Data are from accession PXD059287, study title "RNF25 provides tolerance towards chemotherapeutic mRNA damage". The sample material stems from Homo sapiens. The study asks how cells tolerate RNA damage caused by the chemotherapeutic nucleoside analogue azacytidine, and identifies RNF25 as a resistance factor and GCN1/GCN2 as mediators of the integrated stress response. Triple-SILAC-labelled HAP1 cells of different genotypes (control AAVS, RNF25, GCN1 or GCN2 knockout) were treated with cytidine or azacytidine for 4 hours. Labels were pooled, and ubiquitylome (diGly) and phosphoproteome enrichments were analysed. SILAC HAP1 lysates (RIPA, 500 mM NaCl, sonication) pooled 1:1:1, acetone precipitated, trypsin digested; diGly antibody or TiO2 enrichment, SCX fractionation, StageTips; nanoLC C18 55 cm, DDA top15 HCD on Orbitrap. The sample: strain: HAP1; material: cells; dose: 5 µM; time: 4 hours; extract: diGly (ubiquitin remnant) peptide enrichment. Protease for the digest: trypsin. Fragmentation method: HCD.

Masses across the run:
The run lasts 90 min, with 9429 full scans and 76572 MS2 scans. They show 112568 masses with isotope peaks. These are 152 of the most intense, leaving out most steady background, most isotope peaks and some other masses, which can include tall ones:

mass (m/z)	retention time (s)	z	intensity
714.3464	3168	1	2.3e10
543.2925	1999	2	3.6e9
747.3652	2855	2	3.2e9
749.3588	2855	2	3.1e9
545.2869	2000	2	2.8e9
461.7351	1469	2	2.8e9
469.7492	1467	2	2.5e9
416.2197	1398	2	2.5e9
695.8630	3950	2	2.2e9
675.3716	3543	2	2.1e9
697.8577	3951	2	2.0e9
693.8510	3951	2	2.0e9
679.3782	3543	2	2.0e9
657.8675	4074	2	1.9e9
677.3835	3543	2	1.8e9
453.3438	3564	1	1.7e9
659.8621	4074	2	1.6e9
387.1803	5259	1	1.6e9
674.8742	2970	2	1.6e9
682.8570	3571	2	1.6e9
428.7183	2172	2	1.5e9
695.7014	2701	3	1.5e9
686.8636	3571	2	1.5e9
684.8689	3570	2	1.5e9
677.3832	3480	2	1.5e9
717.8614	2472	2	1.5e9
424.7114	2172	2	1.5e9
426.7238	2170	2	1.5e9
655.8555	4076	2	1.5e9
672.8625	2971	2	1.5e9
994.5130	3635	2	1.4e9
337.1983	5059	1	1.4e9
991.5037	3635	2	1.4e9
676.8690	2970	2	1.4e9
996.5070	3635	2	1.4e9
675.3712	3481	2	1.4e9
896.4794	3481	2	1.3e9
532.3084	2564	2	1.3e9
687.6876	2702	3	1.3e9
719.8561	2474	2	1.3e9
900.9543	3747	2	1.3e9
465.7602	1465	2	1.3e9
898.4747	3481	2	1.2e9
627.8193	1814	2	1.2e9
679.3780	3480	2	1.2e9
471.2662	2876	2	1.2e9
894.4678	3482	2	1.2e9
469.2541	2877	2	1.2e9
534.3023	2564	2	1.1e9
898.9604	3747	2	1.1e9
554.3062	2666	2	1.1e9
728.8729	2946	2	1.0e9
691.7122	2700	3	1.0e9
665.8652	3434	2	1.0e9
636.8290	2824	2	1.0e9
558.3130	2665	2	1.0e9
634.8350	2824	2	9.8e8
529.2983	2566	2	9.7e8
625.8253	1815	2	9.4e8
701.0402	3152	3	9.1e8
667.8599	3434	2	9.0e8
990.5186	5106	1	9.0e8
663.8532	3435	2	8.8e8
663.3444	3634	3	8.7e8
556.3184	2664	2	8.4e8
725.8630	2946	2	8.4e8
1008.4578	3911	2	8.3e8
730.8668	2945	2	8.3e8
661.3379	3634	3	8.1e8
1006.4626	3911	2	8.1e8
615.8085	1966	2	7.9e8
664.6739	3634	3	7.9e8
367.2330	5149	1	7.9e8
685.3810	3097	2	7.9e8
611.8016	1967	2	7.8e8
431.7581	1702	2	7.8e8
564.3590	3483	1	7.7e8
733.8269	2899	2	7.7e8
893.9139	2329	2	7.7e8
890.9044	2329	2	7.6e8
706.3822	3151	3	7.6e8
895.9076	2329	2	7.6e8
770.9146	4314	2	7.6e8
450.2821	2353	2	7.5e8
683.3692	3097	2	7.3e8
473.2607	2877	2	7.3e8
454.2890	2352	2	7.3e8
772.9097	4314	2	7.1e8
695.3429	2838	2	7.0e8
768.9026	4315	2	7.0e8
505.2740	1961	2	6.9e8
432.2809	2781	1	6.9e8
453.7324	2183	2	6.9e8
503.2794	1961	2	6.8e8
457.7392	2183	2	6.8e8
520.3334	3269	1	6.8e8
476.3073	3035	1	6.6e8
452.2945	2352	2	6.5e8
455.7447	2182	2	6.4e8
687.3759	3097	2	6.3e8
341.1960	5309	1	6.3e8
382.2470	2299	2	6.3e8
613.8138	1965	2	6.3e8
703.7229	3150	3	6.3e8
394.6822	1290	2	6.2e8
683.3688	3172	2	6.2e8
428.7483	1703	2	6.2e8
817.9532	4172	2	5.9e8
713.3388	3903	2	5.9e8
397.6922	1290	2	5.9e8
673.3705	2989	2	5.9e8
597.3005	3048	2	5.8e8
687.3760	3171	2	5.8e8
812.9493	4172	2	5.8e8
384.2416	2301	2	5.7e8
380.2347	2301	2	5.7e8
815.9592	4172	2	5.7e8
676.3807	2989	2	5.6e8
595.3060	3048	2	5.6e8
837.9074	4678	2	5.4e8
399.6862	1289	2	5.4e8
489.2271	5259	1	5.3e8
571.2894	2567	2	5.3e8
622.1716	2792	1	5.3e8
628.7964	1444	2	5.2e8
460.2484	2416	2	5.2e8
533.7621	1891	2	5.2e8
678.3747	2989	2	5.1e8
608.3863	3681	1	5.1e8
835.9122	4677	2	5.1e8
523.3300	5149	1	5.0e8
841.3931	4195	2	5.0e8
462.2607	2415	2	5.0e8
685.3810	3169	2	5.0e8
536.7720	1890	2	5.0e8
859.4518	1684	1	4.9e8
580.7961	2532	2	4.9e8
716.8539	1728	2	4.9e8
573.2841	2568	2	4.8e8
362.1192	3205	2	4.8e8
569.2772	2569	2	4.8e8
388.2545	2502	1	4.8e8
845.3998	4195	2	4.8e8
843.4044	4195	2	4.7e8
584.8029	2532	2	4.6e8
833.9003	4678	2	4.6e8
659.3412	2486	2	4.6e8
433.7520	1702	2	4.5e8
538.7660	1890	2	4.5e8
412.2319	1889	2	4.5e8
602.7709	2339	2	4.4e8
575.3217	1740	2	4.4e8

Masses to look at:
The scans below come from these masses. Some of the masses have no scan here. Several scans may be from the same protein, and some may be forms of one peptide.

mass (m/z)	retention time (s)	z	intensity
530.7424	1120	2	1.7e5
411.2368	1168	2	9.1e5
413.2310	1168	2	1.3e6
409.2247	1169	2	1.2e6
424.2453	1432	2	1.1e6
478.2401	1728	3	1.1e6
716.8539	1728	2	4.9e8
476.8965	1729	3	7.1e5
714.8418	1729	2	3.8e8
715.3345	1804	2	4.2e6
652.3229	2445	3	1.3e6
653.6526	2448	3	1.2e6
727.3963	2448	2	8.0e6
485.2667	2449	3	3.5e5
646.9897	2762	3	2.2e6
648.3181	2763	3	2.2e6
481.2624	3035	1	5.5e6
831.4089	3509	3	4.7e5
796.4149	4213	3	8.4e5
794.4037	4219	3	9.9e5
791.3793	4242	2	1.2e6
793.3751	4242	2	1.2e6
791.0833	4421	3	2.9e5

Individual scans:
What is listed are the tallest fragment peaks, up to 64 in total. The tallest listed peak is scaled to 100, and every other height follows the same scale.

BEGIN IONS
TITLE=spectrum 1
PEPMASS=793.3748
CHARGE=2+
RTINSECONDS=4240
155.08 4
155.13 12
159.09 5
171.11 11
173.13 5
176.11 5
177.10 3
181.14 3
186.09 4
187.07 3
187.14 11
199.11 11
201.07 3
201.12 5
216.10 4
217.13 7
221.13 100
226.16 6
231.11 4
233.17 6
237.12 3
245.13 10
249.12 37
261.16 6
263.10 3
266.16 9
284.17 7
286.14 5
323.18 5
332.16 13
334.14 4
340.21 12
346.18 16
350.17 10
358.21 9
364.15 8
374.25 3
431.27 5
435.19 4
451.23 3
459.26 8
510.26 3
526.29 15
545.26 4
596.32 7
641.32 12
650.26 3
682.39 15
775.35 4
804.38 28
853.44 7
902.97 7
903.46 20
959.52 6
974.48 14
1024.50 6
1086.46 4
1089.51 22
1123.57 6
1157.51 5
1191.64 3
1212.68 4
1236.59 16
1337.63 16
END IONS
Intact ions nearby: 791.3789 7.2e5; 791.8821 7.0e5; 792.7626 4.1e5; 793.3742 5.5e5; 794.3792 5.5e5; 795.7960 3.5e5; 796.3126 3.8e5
Peak annotations: y1 +K[+8.0142] (155.13), y2 +A (226.16), y3 +N (340.21), y4 +W (526.29), y5 +D (641.32), y6 +Y (804.38), y7 +V (903.46), y8 +A (974.48), y9 +D (1089.51), y9^2 (545.26), y10 +F (1236.59), y11 +T (1337.63), b2 +TF (249.12), b3 +T (350.17), y3-17 (323.18), b2-18 (231.11), b3-18 (332.16), a2 (221.13), AV internal (171.11), NA internal (186.09), DA internal (187.07), FD internal (263.10), DAV internal (286.14), FDA internal (334.14), TFD internal (364.15), TFDA internal (435.19), W immonium (159.09)
Peptide: TFTFDAVYDWNAK[+8.0142]
ID confidence: very high
From: Kinesin-like protein KIF3B (KIF3B, O15066)

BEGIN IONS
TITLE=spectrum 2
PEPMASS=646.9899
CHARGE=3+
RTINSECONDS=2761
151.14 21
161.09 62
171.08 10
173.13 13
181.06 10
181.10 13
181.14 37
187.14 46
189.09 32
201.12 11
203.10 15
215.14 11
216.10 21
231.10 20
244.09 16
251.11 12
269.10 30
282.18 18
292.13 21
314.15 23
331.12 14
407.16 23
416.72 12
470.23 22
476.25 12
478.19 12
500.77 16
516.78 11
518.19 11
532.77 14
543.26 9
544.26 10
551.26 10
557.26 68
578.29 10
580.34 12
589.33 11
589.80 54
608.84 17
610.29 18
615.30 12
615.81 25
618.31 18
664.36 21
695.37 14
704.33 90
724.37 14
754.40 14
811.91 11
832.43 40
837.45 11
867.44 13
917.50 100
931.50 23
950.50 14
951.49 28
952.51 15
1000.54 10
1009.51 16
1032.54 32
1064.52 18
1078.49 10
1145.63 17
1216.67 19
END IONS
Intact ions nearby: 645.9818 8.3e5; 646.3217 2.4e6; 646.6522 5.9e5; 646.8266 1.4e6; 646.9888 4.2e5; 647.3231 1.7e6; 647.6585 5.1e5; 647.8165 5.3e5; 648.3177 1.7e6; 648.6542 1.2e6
Peak annotations: y1 +K[+4.0251] (151.14), y2 +M (282.18), y5 +NLA (580.34), y6 +D (695.37), y7 +H (832.43), y7^2 (416.72), y8 +V (931.50), y9 +T (1032.54), y9^2 (516.78), y10 +L (1145.63), y11 +A (1216.67), y11^2 (608.84), y13^2 +YQ (754.40), y14^2 +D (811.91), b2 +TS (189.09), y12-17^2 (664.36), y15-17^2 (867.44), b2-18 (171.08), a2 (161.09), SQD internal (331.12), QDY internal (407.16), YQAL internal (476.25), DYQA internal (478.19)
Peptide: TSQDYQALTVHDNLAMK[+4.0251]
ID confidence: very high
From: Condensin complex subunit 3 (NCAPG, Q9BPX3)

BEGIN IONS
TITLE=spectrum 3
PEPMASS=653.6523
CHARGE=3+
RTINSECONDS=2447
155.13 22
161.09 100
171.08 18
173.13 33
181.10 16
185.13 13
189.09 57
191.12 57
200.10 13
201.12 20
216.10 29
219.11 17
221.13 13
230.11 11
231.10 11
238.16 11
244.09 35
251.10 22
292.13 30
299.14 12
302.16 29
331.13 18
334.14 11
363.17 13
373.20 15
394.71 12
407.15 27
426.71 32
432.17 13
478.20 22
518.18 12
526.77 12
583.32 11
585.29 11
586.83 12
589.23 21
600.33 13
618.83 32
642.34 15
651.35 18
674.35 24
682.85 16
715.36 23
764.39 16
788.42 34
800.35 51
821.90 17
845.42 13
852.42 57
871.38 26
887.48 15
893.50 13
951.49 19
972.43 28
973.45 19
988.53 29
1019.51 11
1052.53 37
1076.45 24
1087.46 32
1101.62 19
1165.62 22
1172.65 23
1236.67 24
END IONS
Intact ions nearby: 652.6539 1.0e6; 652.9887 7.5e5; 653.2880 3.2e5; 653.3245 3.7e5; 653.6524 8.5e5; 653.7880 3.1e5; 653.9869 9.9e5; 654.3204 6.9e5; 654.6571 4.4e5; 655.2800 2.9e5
Against scan 2, this peptide measures about 19.99 Da heavier. Recurring here: that scan's b2. Moved by the same mass, divided by the ion's charge: that scan's y2 to 302.16, y5 to 600.33, y6 to 715.36, y7 to 852.42, y7^2 to 426.71.
Peak annotations: y1 +K[+8.0142] (155.13), y2 +M[+15.9949] (302.16), y3 +A (373.20), y5 +NL (600.33), y6 +D (715.36), y7 +H (852.42), y7^2 (426.71), y8 +V (951.49), y9 +T (1052.53), y9^2 (526.77), y10 +L (1165.62), y10^2 (583.32), y11 +A (1236.67), y11^2 (618.83), y12^2 +Q (682.85), y13^2 +Y (764.39), y14^2 +D (821.90), b2 +TS (189.09), b4 +QD (432.17), y2-64 (238.16), y6-64 (651.35), y7-64 (788.42), y7-64^2 (394.71), y8-64 (887.48), y9-64 (988.53), y10-64 (1101.62), y11-64 (1172.65), y11-64^2 (586.83), y12-17^2 (674.35), b2-18 (171.08), b3-18 (299.14), a2 (161.09), TV-28 internal (173.13), AL internal (185.13), QA internal (200.10), TV internal (201.12), SQ internal (216.10), QD internal (244.09), YQ internal (292.13), SQD internal (331.13), YQA internal (363.17), DYQA internal (478.20)
Peptide: TSQDYQALTVHDNLAM[+15.9949]K[+8.0142]
ID confidence: very high
From: Condensin complex subunit 3 (NCAPG, Q9BPX3)

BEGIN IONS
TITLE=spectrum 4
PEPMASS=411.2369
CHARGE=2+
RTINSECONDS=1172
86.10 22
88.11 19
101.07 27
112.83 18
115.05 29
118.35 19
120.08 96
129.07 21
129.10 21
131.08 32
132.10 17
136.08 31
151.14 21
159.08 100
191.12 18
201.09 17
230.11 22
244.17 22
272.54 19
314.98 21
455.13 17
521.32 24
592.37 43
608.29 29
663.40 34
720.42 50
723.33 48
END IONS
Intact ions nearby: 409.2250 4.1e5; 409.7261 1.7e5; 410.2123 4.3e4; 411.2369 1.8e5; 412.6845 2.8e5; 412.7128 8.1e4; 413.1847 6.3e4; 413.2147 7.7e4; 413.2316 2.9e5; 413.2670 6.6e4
Peak annotations: y1 +K[+4.0251] (151.14), y5 (521.32), y6 +A (592.37), y7 +A (663.40), y8 +G (720.42), b2 +TG (159.08), b3 +A (230.11), a2 (131.08), GA-28 internal (101.07), GA internal (129.07), AE internal (201.09), L/I immonium (86.10)
Peptide: TGAAEGLAK[+4.0251]
ID confidence: very high
From: Condensin complex subunit 3 (NCAPG, Q9BPX3)

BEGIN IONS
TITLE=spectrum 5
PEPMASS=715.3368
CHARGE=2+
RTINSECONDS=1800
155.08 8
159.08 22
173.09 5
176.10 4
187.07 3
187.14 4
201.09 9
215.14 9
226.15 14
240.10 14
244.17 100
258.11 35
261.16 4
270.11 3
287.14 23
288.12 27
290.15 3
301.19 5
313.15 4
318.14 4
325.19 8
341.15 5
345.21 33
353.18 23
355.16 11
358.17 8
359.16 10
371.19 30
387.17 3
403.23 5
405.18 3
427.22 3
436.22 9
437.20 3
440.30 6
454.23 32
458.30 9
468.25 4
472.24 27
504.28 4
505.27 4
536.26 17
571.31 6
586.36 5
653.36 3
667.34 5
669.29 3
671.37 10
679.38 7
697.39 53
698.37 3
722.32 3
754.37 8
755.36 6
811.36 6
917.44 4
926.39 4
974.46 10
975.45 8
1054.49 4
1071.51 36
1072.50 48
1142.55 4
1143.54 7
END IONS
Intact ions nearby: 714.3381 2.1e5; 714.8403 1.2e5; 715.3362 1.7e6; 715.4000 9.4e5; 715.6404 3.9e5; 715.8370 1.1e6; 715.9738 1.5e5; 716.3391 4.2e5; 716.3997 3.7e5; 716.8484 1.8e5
Peak annotations: y2 +NK (261.16), y4 +AA (403.23), y5 +T (504.28), y6 +Y (667.34), y7 +S (754.37), y8 +Y (917.44), y9 +G (974.46), y10 +P (1071.51), y10^2 (536.26), y11 +A (1142.55), b2 +TG (159.08), b3 +Q[+0.9840] (288.12), b4 +A (359.16), b9 (926.39), y10-17 (1054.49), b3-18 (270.11), b4-18 (341.15), GQ[+0.9840]A internal (258.11), PGY internal (318.14), GQ[+0.9840]AP internal (355.16), TAAN internal (358.17), PGYS internal (405.18), PGYSYT internal (669.29)
Peptide: TGQ[+0.9840]APGYSYTAANK
ID confidence: high
From: Cytochrome c (CYCS, P99999)

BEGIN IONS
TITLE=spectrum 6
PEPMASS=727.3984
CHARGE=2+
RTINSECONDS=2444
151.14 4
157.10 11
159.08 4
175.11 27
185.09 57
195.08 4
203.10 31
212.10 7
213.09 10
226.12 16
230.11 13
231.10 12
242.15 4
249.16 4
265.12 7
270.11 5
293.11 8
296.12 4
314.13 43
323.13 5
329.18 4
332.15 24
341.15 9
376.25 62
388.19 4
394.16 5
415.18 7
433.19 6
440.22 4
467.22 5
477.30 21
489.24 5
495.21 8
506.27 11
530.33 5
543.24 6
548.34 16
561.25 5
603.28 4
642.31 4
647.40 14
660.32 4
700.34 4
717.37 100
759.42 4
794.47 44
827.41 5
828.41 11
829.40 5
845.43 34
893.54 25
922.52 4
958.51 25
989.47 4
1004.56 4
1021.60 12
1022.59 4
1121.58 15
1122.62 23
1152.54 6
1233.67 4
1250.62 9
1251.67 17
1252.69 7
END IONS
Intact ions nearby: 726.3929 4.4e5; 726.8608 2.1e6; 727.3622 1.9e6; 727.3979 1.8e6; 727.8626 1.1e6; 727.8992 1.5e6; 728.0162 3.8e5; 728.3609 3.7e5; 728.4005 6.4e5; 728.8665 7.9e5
Peak annotations: y1 +K[+4.0251] (151.14), y3 +PQ (376.25), y4 +T (477.30), y5 +A (548.34), y6 +V (647.40), y7 +F (794.47), y8 +V (893.54), y9 +Q (1021.60), b2 +TT (203.10), b3 +E (332.15), b4 +T (433.19), b5 +Q (561.25), b6 +V (660.32), y5-18 (530.33), y9-17 (1004.56), y11-18 (1233.67), b2-18 (185.09), b3-18 (314.13), b4-18 (415.18), b5-18 (543.24), b6-18 (642.31), a2 (175.11), TQ-18 internal (212.10), TE-18 internal (213.09), PQ internal (226.12), TQ internal (230.11), TE internal (231.10), TQV internal (329.18)
Peptide: TTETQVFVATPQK[+4.0251]
ID confidence: very high
From: Histidine--tRNA ligase, mitochondrial (HARS2, P49590)

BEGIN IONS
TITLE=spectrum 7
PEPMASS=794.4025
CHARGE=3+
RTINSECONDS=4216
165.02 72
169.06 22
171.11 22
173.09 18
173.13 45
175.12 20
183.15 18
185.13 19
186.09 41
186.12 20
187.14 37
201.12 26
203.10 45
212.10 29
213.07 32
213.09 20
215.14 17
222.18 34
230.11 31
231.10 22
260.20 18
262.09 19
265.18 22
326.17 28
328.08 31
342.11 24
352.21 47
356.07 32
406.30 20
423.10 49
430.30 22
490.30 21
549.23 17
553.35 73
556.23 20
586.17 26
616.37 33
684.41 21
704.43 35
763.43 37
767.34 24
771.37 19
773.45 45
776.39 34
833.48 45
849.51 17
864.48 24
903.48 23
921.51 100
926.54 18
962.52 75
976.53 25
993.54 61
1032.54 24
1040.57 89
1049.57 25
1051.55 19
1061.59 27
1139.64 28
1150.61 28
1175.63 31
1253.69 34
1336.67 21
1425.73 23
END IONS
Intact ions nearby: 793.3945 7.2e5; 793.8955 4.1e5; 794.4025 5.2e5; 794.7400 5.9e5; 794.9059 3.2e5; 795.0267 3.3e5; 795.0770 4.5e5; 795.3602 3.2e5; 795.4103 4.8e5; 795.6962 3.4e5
Peak annotations: y1 +R (175.12), y4 +TTL (490.30), y6 +TL (704.43), y7 +E (833.48), y8 +E (962.52), y9 +V (1061.59), y10 +N (1175.63), y12 +SY (1425.73), b2 +TV (201.12), y3-18^2 (186.12), b8-17 (771.37), a2 (173.13)
Peptide: TVM[+15.9949]VANVGPASYNVEETLTTLR
ID confidence: high
From: Kinesin-like protein KIF3B (KIF3B, O15066)

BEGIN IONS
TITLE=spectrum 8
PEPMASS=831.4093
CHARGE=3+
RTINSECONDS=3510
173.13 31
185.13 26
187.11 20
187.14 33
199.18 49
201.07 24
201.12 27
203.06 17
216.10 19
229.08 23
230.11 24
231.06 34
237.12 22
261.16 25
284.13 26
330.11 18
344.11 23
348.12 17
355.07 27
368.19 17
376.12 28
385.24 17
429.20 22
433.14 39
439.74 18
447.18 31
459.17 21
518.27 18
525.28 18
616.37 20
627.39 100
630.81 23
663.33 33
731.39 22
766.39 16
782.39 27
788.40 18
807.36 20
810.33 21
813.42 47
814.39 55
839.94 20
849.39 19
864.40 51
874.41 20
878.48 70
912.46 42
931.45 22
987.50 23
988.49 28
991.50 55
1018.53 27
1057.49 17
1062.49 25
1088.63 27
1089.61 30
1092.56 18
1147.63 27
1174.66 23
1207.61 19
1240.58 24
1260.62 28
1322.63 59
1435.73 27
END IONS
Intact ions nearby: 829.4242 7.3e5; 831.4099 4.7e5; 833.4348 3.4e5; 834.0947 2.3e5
Peak annotations: y1 +K[+114.0429] (261.16), y4 +KIN (616.37), y5 +D (731.39), y6 +F (878.48), y6^2 (439.74), y8 +DV (1092.56), y9 +D (1207.61), y10 +D (1322.63), y11 +I (1435.73), y12^2 +Q (782.39), b5 (518.27), b10 (1057.49), a2 (199.18), IDDD internal (459.17)
Peptide: LLGSM[+15.9949]PENAQIDDDVFDKINK[+114.0429]
ID confidence: low
Other possibilities: LLGSM[+15.9949]PENAQIDDDVFDK[+114.0429]INK, very low
Localization is not certain.
From: Condensin complex subunit 3 (NCAPG, Q9BPX3)

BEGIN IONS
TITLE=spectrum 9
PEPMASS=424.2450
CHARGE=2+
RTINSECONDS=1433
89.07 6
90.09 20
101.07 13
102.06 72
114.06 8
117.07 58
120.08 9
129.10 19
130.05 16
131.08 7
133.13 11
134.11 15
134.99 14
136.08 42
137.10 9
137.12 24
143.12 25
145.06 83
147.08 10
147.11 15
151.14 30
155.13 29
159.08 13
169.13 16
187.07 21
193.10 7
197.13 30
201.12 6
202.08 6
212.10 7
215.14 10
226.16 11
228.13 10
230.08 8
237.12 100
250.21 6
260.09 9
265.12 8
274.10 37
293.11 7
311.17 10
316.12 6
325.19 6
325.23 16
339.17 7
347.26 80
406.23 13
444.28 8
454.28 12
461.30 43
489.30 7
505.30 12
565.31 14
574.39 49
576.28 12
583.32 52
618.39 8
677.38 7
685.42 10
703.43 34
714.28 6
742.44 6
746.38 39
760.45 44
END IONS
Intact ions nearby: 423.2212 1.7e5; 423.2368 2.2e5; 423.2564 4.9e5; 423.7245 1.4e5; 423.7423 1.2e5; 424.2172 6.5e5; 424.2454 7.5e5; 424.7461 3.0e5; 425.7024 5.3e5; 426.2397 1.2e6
Peak annotations: y1 +K[+4.0251] (151.14), y2 +V (250.21), y3 +P (347.26), y4 +N (461.30), y5 +I (574.39), y6 +E (703.43), y7 +G (760.45), b2 +SG (145.06), b3 +E (274.10), y1-18 (133.13), y1-17 (134.11), y4-17 (444.28), y6-18 (685.42), y7-18 (742.44), a2 (117.07), NPV internal (311.17), INP internal (325.19), E immonium (102.06)
Peptide: SGEINPVK[+4.0251]
ID confidence: very high
From: Splicing factor, arginine/serine-rich 19 (SCAF1, Q9H7N4) (or a close relative)

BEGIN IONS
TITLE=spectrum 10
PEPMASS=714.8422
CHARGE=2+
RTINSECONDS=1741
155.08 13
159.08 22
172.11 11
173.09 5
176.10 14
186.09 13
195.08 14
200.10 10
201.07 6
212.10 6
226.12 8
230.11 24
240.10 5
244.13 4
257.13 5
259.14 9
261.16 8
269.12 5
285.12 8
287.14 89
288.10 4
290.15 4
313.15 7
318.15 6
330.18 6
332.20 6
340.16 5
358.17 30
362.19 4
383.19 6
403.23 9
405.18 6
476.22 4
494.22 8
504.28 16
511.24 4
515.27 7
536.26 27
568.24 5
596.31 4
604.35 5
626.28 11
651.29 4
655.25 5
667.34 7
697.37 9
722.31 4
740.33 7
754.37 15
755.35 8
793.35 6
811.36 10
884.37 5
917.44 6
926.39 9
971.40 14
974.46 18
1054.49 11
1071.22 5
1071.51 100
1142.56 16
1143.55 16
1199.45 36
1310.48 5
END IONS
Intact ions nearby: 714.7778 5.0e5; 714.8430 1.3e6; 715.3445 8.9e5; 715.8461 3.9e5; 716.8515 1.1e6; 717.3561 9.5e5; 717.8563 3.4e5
Compared with scan 5, this peptide measures about 0.99 Da lighter. The peaks in common include scan 5's y5, y6, y7, y8, y9, y10, y10^2 and y11. Moved by the same mass: scan 5's b3 to 287.14, b4 to 358.17.
Peak annotations: y2 +NK (261.16), y3 +A (332.20), y4 +A (403.23), y5 +T (504.28), y6 +Y (667.34), y7 +S (754.37), y8 +Y (917.44), y9 +G (974.46), y10 +P (1071.51), y10^2 (536.26), y11 +A (1142.56), b2 +TG (159.08), b3 +Q (287.14), b4 +A (358.17), y2-17 (244.13), y10-17 (1054.49), b3-18 (269.12), b4-18 (340.16), a3 (259.14), a4 (330.18), PG internal (155.08), QA-28 internal (172.11), TA internal (173.09), GQ internal (186.09), QA internal (200.10), APG internal (226.12), GQA internal (257.13), PGY internal (318.15), PGYS internal (405.18), PGYSY internal (568.24), y11 iso1 (1143.55)
Peptide: TGQAPGYSYTAANK
ID confidence: very high
From: Cytochrome c (CYCS, P99999)

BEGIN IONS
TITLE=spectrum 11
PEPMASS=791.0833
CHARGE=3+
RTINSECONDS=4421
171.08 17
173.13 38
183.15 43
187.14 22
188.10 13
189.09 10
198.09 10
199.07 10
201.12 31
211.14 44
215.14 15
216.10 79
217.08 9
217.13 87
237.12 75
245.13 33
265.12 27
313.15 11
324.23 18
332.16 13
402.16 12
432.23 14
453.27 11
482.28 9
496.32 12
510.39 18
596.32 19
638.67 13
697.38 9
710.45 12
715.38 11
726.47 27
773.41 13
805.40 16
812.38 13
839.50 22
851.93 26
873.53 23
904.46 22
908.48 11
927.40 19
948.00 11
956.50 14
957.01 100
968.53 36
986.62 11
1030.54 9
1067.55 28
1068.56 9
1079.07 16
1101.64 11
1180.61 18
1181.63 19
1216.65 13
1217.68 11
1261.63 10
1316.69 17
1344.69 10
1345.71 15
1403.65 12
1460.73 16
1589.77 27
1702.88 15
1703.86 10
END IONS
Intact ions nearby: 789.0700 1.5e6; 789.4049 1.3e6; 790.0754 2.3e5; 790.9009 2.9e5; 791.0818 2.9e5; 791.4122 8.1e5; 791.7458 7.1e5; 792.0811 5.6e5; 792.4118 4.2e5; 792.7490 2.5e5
Peak annotations: y4 (496.32), y6 +TL (710.45), y7 +E (839.50), y8 +E (968.53), y10 +NV (1181.63), y11 +Y (1344.69), b2 +TV (201.12), b3 +M (332.16), b7 (715.38), a2 (173.13)
Peptide: TVMVANVGPASYNVEETLTTLR[+6.0201]
ID confidence: high
From: Kinesin-like protein KIF3B (KIF3B, O15066)

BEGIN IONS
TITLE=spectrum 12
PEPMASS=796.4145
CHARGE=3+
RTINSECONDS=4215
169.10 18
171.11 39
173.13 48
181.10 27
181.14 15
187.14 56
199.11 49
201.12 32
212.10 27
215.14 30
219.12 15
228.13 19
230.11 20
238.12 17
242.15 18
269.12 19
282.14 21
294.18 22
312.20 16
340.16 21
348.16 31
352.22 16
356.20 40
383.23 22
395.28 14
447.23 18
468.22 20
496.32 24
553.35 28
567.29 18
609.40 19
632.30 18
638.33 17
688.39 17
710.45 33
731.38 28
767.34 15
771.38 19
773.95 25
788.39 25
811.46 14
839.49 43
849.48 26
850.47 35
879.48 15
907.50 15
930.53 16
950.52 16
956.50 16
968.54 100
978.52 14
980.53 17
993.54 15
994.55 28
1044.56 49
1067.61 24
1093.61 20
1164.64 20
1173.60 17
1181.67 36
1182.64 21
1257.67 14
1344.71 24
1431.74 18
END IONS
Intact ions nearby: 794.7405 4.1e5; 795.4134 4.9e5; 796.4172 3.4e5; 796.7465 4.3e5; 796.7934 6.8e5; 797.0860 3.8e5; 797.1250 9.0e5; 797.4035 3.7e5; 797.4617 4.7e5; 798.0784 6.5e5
Relative to scan 7, this peptide measures about 6.04 Da heavier. Recurring here: that scan's b2. Moved by the same mass: scan 7's y8 to 968.54, y9 to 1067.61, y12 to 1431.74.
Peak annotations: y1 +R[+6.0201] (181.14), y3 +TL (395.28), y4 +T (496.32), y5 +L (609.40), y6 +T (710.45), y7 +E (839.49), y8 +E (968.54), y9 +V (1067.61), y11 +YN (1344.71), y12 +S (1431.74), b2 +TV (201.12), b3 +M[+15.9949] (348.16), b4 +V (447.23), b6 +AN (632.30), b7 +V (731.38), b8 +G (788.39), b10 +PA (956.50), y8-18 (950.52), y10-17 (1164.64), b4-64 (383.23), b8-17 (771.38), a2 (173.13)
Peptide: TVM[+15.9949]VANVGPASYNVEETLTTLR[+6.0201]
ID confidence: very high
From: Kinesin-like protein KIF3B (KIF3B, O15066)

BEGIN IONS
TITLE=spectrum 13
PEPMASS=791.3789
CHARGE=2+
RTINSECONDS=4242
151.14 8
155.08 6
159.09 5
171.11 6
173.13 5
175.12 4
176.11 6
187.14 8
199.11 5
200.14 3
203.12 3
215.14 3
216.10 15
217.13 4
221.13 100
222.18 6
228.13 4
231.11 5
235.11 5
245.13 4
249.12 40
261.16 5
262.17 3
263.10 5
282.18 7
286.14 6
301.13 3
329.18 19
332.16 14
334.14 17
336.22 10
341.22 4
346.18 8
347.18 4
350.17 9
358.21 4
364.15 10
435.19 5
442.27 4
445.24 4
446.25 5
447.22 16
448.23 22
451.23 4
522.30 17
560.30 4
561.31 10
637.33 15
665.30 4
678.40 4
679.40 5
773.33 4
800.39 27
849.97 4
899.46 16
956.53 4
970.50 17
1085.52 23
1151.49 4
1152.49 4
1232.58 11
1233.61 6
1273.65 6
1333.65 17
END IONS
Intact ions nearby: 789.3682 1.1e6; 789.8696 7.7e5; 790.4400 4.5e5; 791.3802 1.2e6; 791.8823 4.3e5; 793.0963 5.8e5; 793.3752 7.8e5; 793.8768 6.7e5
Relative to scan 1, the neutral mass is about 3.99 Da lighter. Recurring here: that scan's b2 and b3. Shifted by that mass: scan 1's y1 to 151.14, y2 to 222.18, y3 to 336.22, y4 to 522.30, y5 to 637.33.
Peak annotations: y1 +K[+4.0251] (151.14), y2 +A (222.18), y3 +N (336.22), y4 +W (522.30), y5 +D (637.33), y6 +Y (800.39), y7 +V (899.46), y8 +A (970.50), y9 +D (1085.52), y10 +F (1232.58), y11 +T (1333.65), b2 +TF (249.12), b3 +T (350.17), b2-18 (231.11), b3-18 (332.16), b6-18 (665.30), a2 (221.13), AV internal (171.11), FD-28 internal (235.11), FD internal (263.10), DAV internal (286.14), WN internal (301.13), FDA internal (334.14), TFD internal (364.15), TFDA internal (435.19), W immonium (159.09)
Peptide: TFTFDAVYDWNAK[+4.0251]
ID confidence: very high
From: Kinesin-like protein KIF3B (KIF3B, O15066)

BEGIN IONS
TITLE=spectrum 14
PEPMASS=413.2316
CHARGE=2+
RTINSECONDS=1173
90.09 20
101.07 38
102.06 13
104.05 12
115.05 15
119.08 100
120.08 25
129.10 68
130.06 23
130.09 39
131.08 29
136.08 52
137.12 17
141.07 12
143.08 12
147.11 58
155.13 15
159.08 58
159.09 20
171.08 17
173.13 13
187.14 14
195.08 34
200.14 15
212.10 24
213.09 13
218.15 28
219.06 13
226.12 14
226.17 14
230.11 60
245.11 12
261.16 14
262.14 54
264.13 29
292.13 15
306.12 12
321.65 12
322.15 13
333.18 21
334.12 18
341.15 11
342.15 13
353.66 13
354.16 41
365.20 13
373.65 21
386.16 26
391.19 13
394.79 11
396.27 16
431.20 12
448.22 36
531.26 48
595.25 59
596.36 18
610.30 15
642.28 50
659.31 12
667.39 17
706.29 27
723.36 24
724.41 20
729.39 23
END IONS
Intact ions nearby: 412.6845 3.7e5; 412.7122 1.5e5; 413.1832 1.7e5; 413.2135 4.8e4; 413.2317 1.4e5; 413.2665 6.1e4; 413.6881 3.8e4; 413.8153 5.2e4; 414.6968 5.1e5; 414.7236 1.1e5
Compared with scan 4, the neutral mass is about 3.99 Da heavier. The peaks in common include scan 4's b2 and b3. Shifted by that mass: that scan's y1 to 155.13, y7 to 667.39, y8 to 724.41.
Peak annotations: y1 +K[+8.0142] (155.13), y2 +A (226.17), y4 +GL (396.27), y7 +AAE (667.39), y8 +G (724.41), b2 +TG (159.08), b3 +A (230.11), y1-18 (137.12), b2-18 (141.07), b3-18 (212.10), a2 (131.08), E immonium (102.06)
Peptide: TGAAEGLAK[+8.0142]
ID confidence: very high
From: Condensin complex subunit 3 (NCAPG, Q9BPX3)

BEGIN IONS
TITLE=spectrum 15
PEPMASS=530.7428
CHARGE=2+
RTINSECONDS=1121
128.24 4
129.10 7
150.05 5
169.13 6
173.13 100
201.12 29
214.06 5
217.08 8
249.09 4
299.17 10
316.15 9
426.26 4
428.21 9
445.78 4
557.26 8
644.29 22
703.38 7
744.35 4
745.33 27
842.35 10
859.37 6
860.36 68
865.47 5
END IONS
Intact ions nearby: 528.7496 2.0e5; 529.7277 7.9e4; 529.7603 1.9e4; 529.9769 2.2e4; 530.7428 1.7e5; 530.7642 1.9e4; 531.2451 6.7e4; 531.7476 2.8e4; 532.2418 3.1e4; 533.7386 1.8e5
Peak annotations: y3 +GGR[+10.0083] (299.17), y4 +E (428.21), y5 +E (557.26), y6 +S (644.29), y7 +T (745.33), y8 +D (860.36), b2 +SL (201.12), b3 +D (316.15), y8-18 (842.35), a2 (173.13), DT internal (217.08)
Peptide: SLDTSEEGGR[+10.0083]
ID confidence: very high
From: Condensin complex subunit 3 (NCAPG, Q9BPX3)

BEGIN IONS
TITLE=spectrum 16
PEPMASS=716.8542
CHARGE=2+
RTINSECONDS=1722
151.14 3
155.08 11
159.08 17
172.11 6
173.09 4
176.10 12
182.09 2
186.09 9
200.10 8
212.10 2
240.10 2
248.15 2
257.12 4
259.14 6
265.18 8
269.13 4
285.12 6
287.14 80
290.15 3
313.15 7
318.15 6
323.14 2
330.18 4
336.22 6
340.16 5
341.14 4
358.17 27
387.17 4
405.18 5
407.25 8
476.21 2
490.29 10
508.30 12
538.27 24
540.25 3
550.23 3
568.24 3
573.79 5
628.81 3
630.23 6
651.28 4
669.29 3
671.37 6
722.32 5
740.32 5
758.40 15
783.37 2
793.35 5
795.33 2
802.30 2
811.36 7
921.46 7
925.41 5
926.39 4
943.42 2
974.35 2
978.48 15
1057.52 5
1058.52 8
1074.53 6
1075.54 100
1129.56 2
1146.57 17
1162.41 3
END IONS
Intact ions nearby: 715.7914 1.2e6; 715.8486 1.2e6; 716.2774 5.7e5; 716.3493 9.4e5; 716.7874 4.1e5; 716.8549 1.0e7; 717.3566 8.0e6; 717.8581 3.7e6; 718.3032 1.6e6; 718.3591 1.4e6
Relative to scan 10, this peptide measures about 4.02 Da heavier. Recurring here: scan 10's b2, b3 and b4. Shifted by that mass: that scan's y2 to 265.18, y3 to 336.22, y4 to 407.25, y5 to 508.30, y6 to 671.37.
Peak annotations: y1 +K[+4.0251] (151.14), y2 +N (265.18), y3 +A (336.22), y4 +A (407.25), y5 +T (508.30), y6 +Y (671.37), y7 +S (758.40), y8 +Y (921.46), y9 +G (978.48), y10 +P (1075.54), y10^2 (538.27), y11 +A (1146.57), y11^2 (573.79), b2 +TG (159.08), b3 +Q (287.14), b4 +A (358.17), b9 (925.41), y2-17 (248.15), y5-18 (490.29), y10-18 (1057.52), y10-17 (1058.52), y11-17 (1129.56), y12-18^2 (628.81), b3-18 (269.13), b4-18 (340.16), b4-17 (341.14), a3 (259.14), a4 (330.18), PG internal (155.08), QA-28 internal (172.11), TA internal (173.09), GQ internal (186.09), QA internal (200.10), GQA internal (257.12), PGY internal (318.15), PGYS internal (405.18), PGYSY internal (568.24), PGYSYT internal (669.29)
Peptide: TGQAPGYSYTAANK[+4.0251]
ID confidence: very high
From: Cytochrome c (CYCS, P99999)

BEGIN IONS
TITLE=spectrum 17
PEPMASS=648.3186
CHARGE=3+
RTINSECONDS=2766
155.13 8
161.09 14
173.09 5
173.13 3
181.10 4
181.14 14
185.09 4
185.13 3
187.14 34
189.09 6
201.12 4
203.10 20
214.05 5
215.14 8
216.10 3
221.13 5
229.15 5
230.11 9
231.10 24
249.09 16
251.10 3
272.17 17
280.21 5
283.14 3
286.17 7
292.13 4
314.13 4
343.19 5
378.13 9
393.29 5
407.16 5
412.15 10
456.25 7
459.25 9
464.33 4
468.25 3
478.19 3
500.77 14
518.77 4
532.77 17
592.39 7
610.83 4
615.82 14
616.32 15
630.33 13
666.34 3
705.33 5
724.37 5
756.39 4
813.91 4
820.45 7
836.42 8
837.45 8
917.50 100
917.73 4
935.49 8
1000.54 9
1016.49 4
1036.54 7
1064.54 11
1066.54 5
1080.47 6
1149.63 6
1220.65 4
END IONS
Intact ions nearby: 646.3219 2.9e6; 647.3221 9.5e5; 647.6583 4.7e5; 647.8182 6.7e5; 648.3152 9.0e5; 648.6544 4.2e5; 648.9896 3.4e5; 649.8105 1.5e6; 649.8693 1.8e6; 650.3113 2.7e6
Relative to scan 3, this peptide measures about 16.00 Da lighter. The peaks in common include scan 3's b2 and y1. Shifted by that mass, divided by the ion's charge: that scan's y7 to 836.42, y8 to 935.49, y9 to 1036.54, y9^2 to 518.77, y10 to 1149.63.
Peak annotations: y1 +K[+8.0142] (155.13), y2 +M (286.17), y7 (836.42), y8 +V (935.49), y8^2 (468.25), y9 +T (1036.54), y9^2 (518.77), y10 +L (1149.63), y11 +A (1220.65), y11^2 (610.83), y13^2 +YQ (756.39), y14^2 +D (813.91), b2 +TS (189.09), y12-17^2 (666.34), a2 (161.09)
Peptide: TSQDYQALTVHDNLAMK[+8.0142]
ID confidence: very high
From: Condensin complex subunit 3 (NCAPG, Q9BPX3)

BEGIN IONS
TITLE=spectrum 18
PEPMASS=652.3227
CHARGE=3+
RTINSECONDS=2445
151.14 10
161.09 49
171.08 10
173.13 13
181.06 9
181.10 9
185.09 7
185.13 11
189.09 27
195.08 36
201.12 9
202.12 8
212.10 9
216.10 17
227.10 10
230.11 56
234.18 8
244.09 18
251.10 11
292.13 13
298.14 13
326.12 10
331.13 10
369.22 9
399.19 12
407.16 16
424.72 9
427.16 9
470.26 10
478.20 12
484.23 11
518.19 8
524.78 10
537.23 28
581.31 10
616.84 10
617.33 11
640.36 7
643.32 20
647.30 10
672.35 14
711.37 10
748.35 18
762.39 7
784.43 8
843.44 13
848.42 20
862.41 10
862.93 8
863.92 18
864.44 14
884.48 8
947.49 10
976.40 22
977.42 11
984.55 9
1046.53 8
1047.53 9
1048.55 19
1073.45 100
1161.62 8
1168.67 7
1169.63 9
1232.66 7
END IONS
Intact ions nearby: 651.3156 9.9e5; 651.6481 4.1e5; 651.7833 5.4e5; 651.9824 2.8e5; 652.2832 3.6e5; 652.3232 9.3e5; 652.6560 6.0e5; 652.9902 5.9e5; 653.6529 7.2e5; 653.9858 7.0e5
Relative to scan 2, the neutral mass is about 16.00 Da heavier. Recurring here: that scan's b2 and y1. Shifted by that mass, divided by the ion's charge: that scan's y6 to 711.37, y7 to 848.42, y7^2 to 424.72, y8 to 947.49, y9 to 1048.55.
Peak annotations: y1 +K[+4.0251] (151.14), y3 +AM[+15.9949] (369.22), y6 +DNL (711.37), y7 +H (848.42), y7^2 (424.72), y8 +V (947.49), y9 +T (1048.55), y9^2 (524.78), y10 +L (1161.62), y10^2 (581.31), y11 +A (1232.66), y11^2 (616.84), y13^2 +YQ (762.39), b2 +TS (189.09), y2-64 (234.18), y7-64 (784.43), y9-64 (984.55), y11-64 (1168.67), y12-17^2 (672.35), b2-18 (171.08), a2 (161.09), SQD internal (331.13), QDY internal (407.16), DYQA internal (478.20), y11^2 iso1 (617.33)
Peptide: TSQDYQALTVHDNLAM[+15.9949]K[+4.0251]
ID confidence: very high
From: Condensin complex subunit 3 (NCAPG, Q9BPX3)

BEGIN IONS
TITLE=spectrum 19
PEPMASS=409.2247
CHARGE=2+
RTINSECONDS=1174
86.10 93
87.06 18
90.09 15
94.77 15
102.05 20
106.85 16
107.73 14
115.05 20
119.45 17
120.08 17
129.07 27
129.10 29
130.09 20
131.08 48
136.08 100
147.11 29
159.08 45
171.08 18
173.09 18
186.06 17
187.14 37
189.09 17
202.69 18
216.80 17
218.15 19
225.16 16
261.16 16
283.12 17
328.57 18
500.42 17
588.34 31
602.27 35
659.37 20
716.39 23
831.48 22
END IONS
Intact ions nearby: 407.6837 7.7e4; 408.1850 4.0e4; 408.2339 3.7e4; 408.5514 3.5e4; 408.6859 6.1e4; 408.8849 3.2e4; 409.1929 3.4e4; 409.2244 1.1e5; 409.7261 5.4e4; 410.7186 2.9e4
Relative to scan 4, this peptide measures about 4.02 Da lighter. The peaks in common include that scan's b2. Shifted by that mass: that scan's y1 to 147.11, y6 to 588.34, y7 to 659.37, y8 to 716.39.
Peak annotations: y1 +K (147.11), y2 +A (218.15), y6 (588.34), y7 +A (659.37), y8 +G (716.39), b2 +TG (159.08), y1-18 (129.10), y1-17 (130.09), a2 (131.08), L/I immonium (86.10), E immonium (102.05)
Peptide: TGAAEGLAK
ID confidence: high
From: Condensin complex subunit 3 (NCAPG, Q9BPX3)

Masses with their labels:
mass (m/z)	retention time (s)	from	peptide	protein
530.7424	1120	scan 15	SLDTSEEGGR[+10.0083]	NCAPG
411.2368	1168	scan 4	TGAAEGLAK[+4.0251]	NCAPG
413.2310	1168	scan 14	TGAAEGLAK[+8.0142]	NCAPG
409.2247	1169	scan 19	TGAAEGLAK	NCAPG
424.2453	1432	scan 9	SGEINPVK[+4.0251]	SCAF1 (or a close relative)
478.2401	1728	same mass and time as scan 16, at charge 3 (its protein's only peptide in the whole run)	TGQAPGYSYTAANK[+4.0251]	CYCS (rests on one peptide)
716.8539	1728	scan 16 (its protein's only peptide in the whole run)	TGQAPGYSYTAANK[+4.0251]	CYCS (rests on one peptide)
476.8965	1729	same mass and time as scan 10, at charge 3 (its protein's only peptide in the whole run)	TGQAPGYSYTAANK	CYCS (rests on one peptide)
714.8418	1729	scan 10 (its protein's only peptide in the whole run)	TGQAPGYSYTAANK	CYCS (rests on one peptide)
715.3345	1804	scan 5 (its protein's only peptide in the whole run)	TGQ[+0.9840]APGYSYTAANK	CYCS (rests on one peptide)
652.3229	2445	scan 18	TSQDYQALTVHDNLAM[+15.9949]K[+4.0251]	NCAPG
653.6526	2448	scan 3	TSQDYQALTVHDNLAM[+15.9949]K[+8.0142]	NCAPG
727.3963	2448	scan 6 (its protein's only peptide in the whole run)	TTETQVFVATPQK[+4.0251]	HARS2 (rests on one peptide)
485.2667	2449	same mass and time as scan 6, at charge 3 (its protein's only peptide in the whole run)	TTETQVFVATPQK[+4.0251]	HARS2 (rests on one peptide)
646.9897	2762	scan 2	TSQDYQALTVHDNLAMK[+4.0251]	NCAPG
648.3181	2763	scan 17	TSQDYQALTVHDNLAMK[+8.0142]	NCAPG
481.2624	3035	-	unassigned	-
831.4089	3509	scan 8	LLGSM[+15.9949]PENAQIDDDVFDKINK[+114.0429] (site uncertain)	NCAPG
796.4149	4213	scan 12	TVM[+15.9949]VANVGPASYNVEETLTTLR[+6.0201]	KIF3B
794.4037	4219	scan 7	TVM[+15.9949]VANVGPASYNVEETLTTLR	KIF3B
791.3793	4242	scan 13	TFTFDAVYDWNAK[+4.0251]	KIF3B
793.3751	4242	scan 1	TFTFDAVYDWNAK[+8.0142]	KIF3B
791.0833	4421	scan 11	TVMVANVGPASYNVEETLTTLR[+6.0201]	KIF3B

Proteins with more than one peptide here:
- Scans 1, 7, 11, 12 and 13: 2 peptides of Kinesin-like protein KIF3B (KIF3B, O15066). These scans cover residues 56-68 and 311-332 of its 747 residues.
- Scans 2, 3, 4, 8, 14, 15, 17, 18 and 19: 4 peptides of Condensin complex subunit 3 (NCAPG, Q9BPX3). These scans cover residues 125-145, 411-420, 709-717 and 817-833 of its 1015 residues.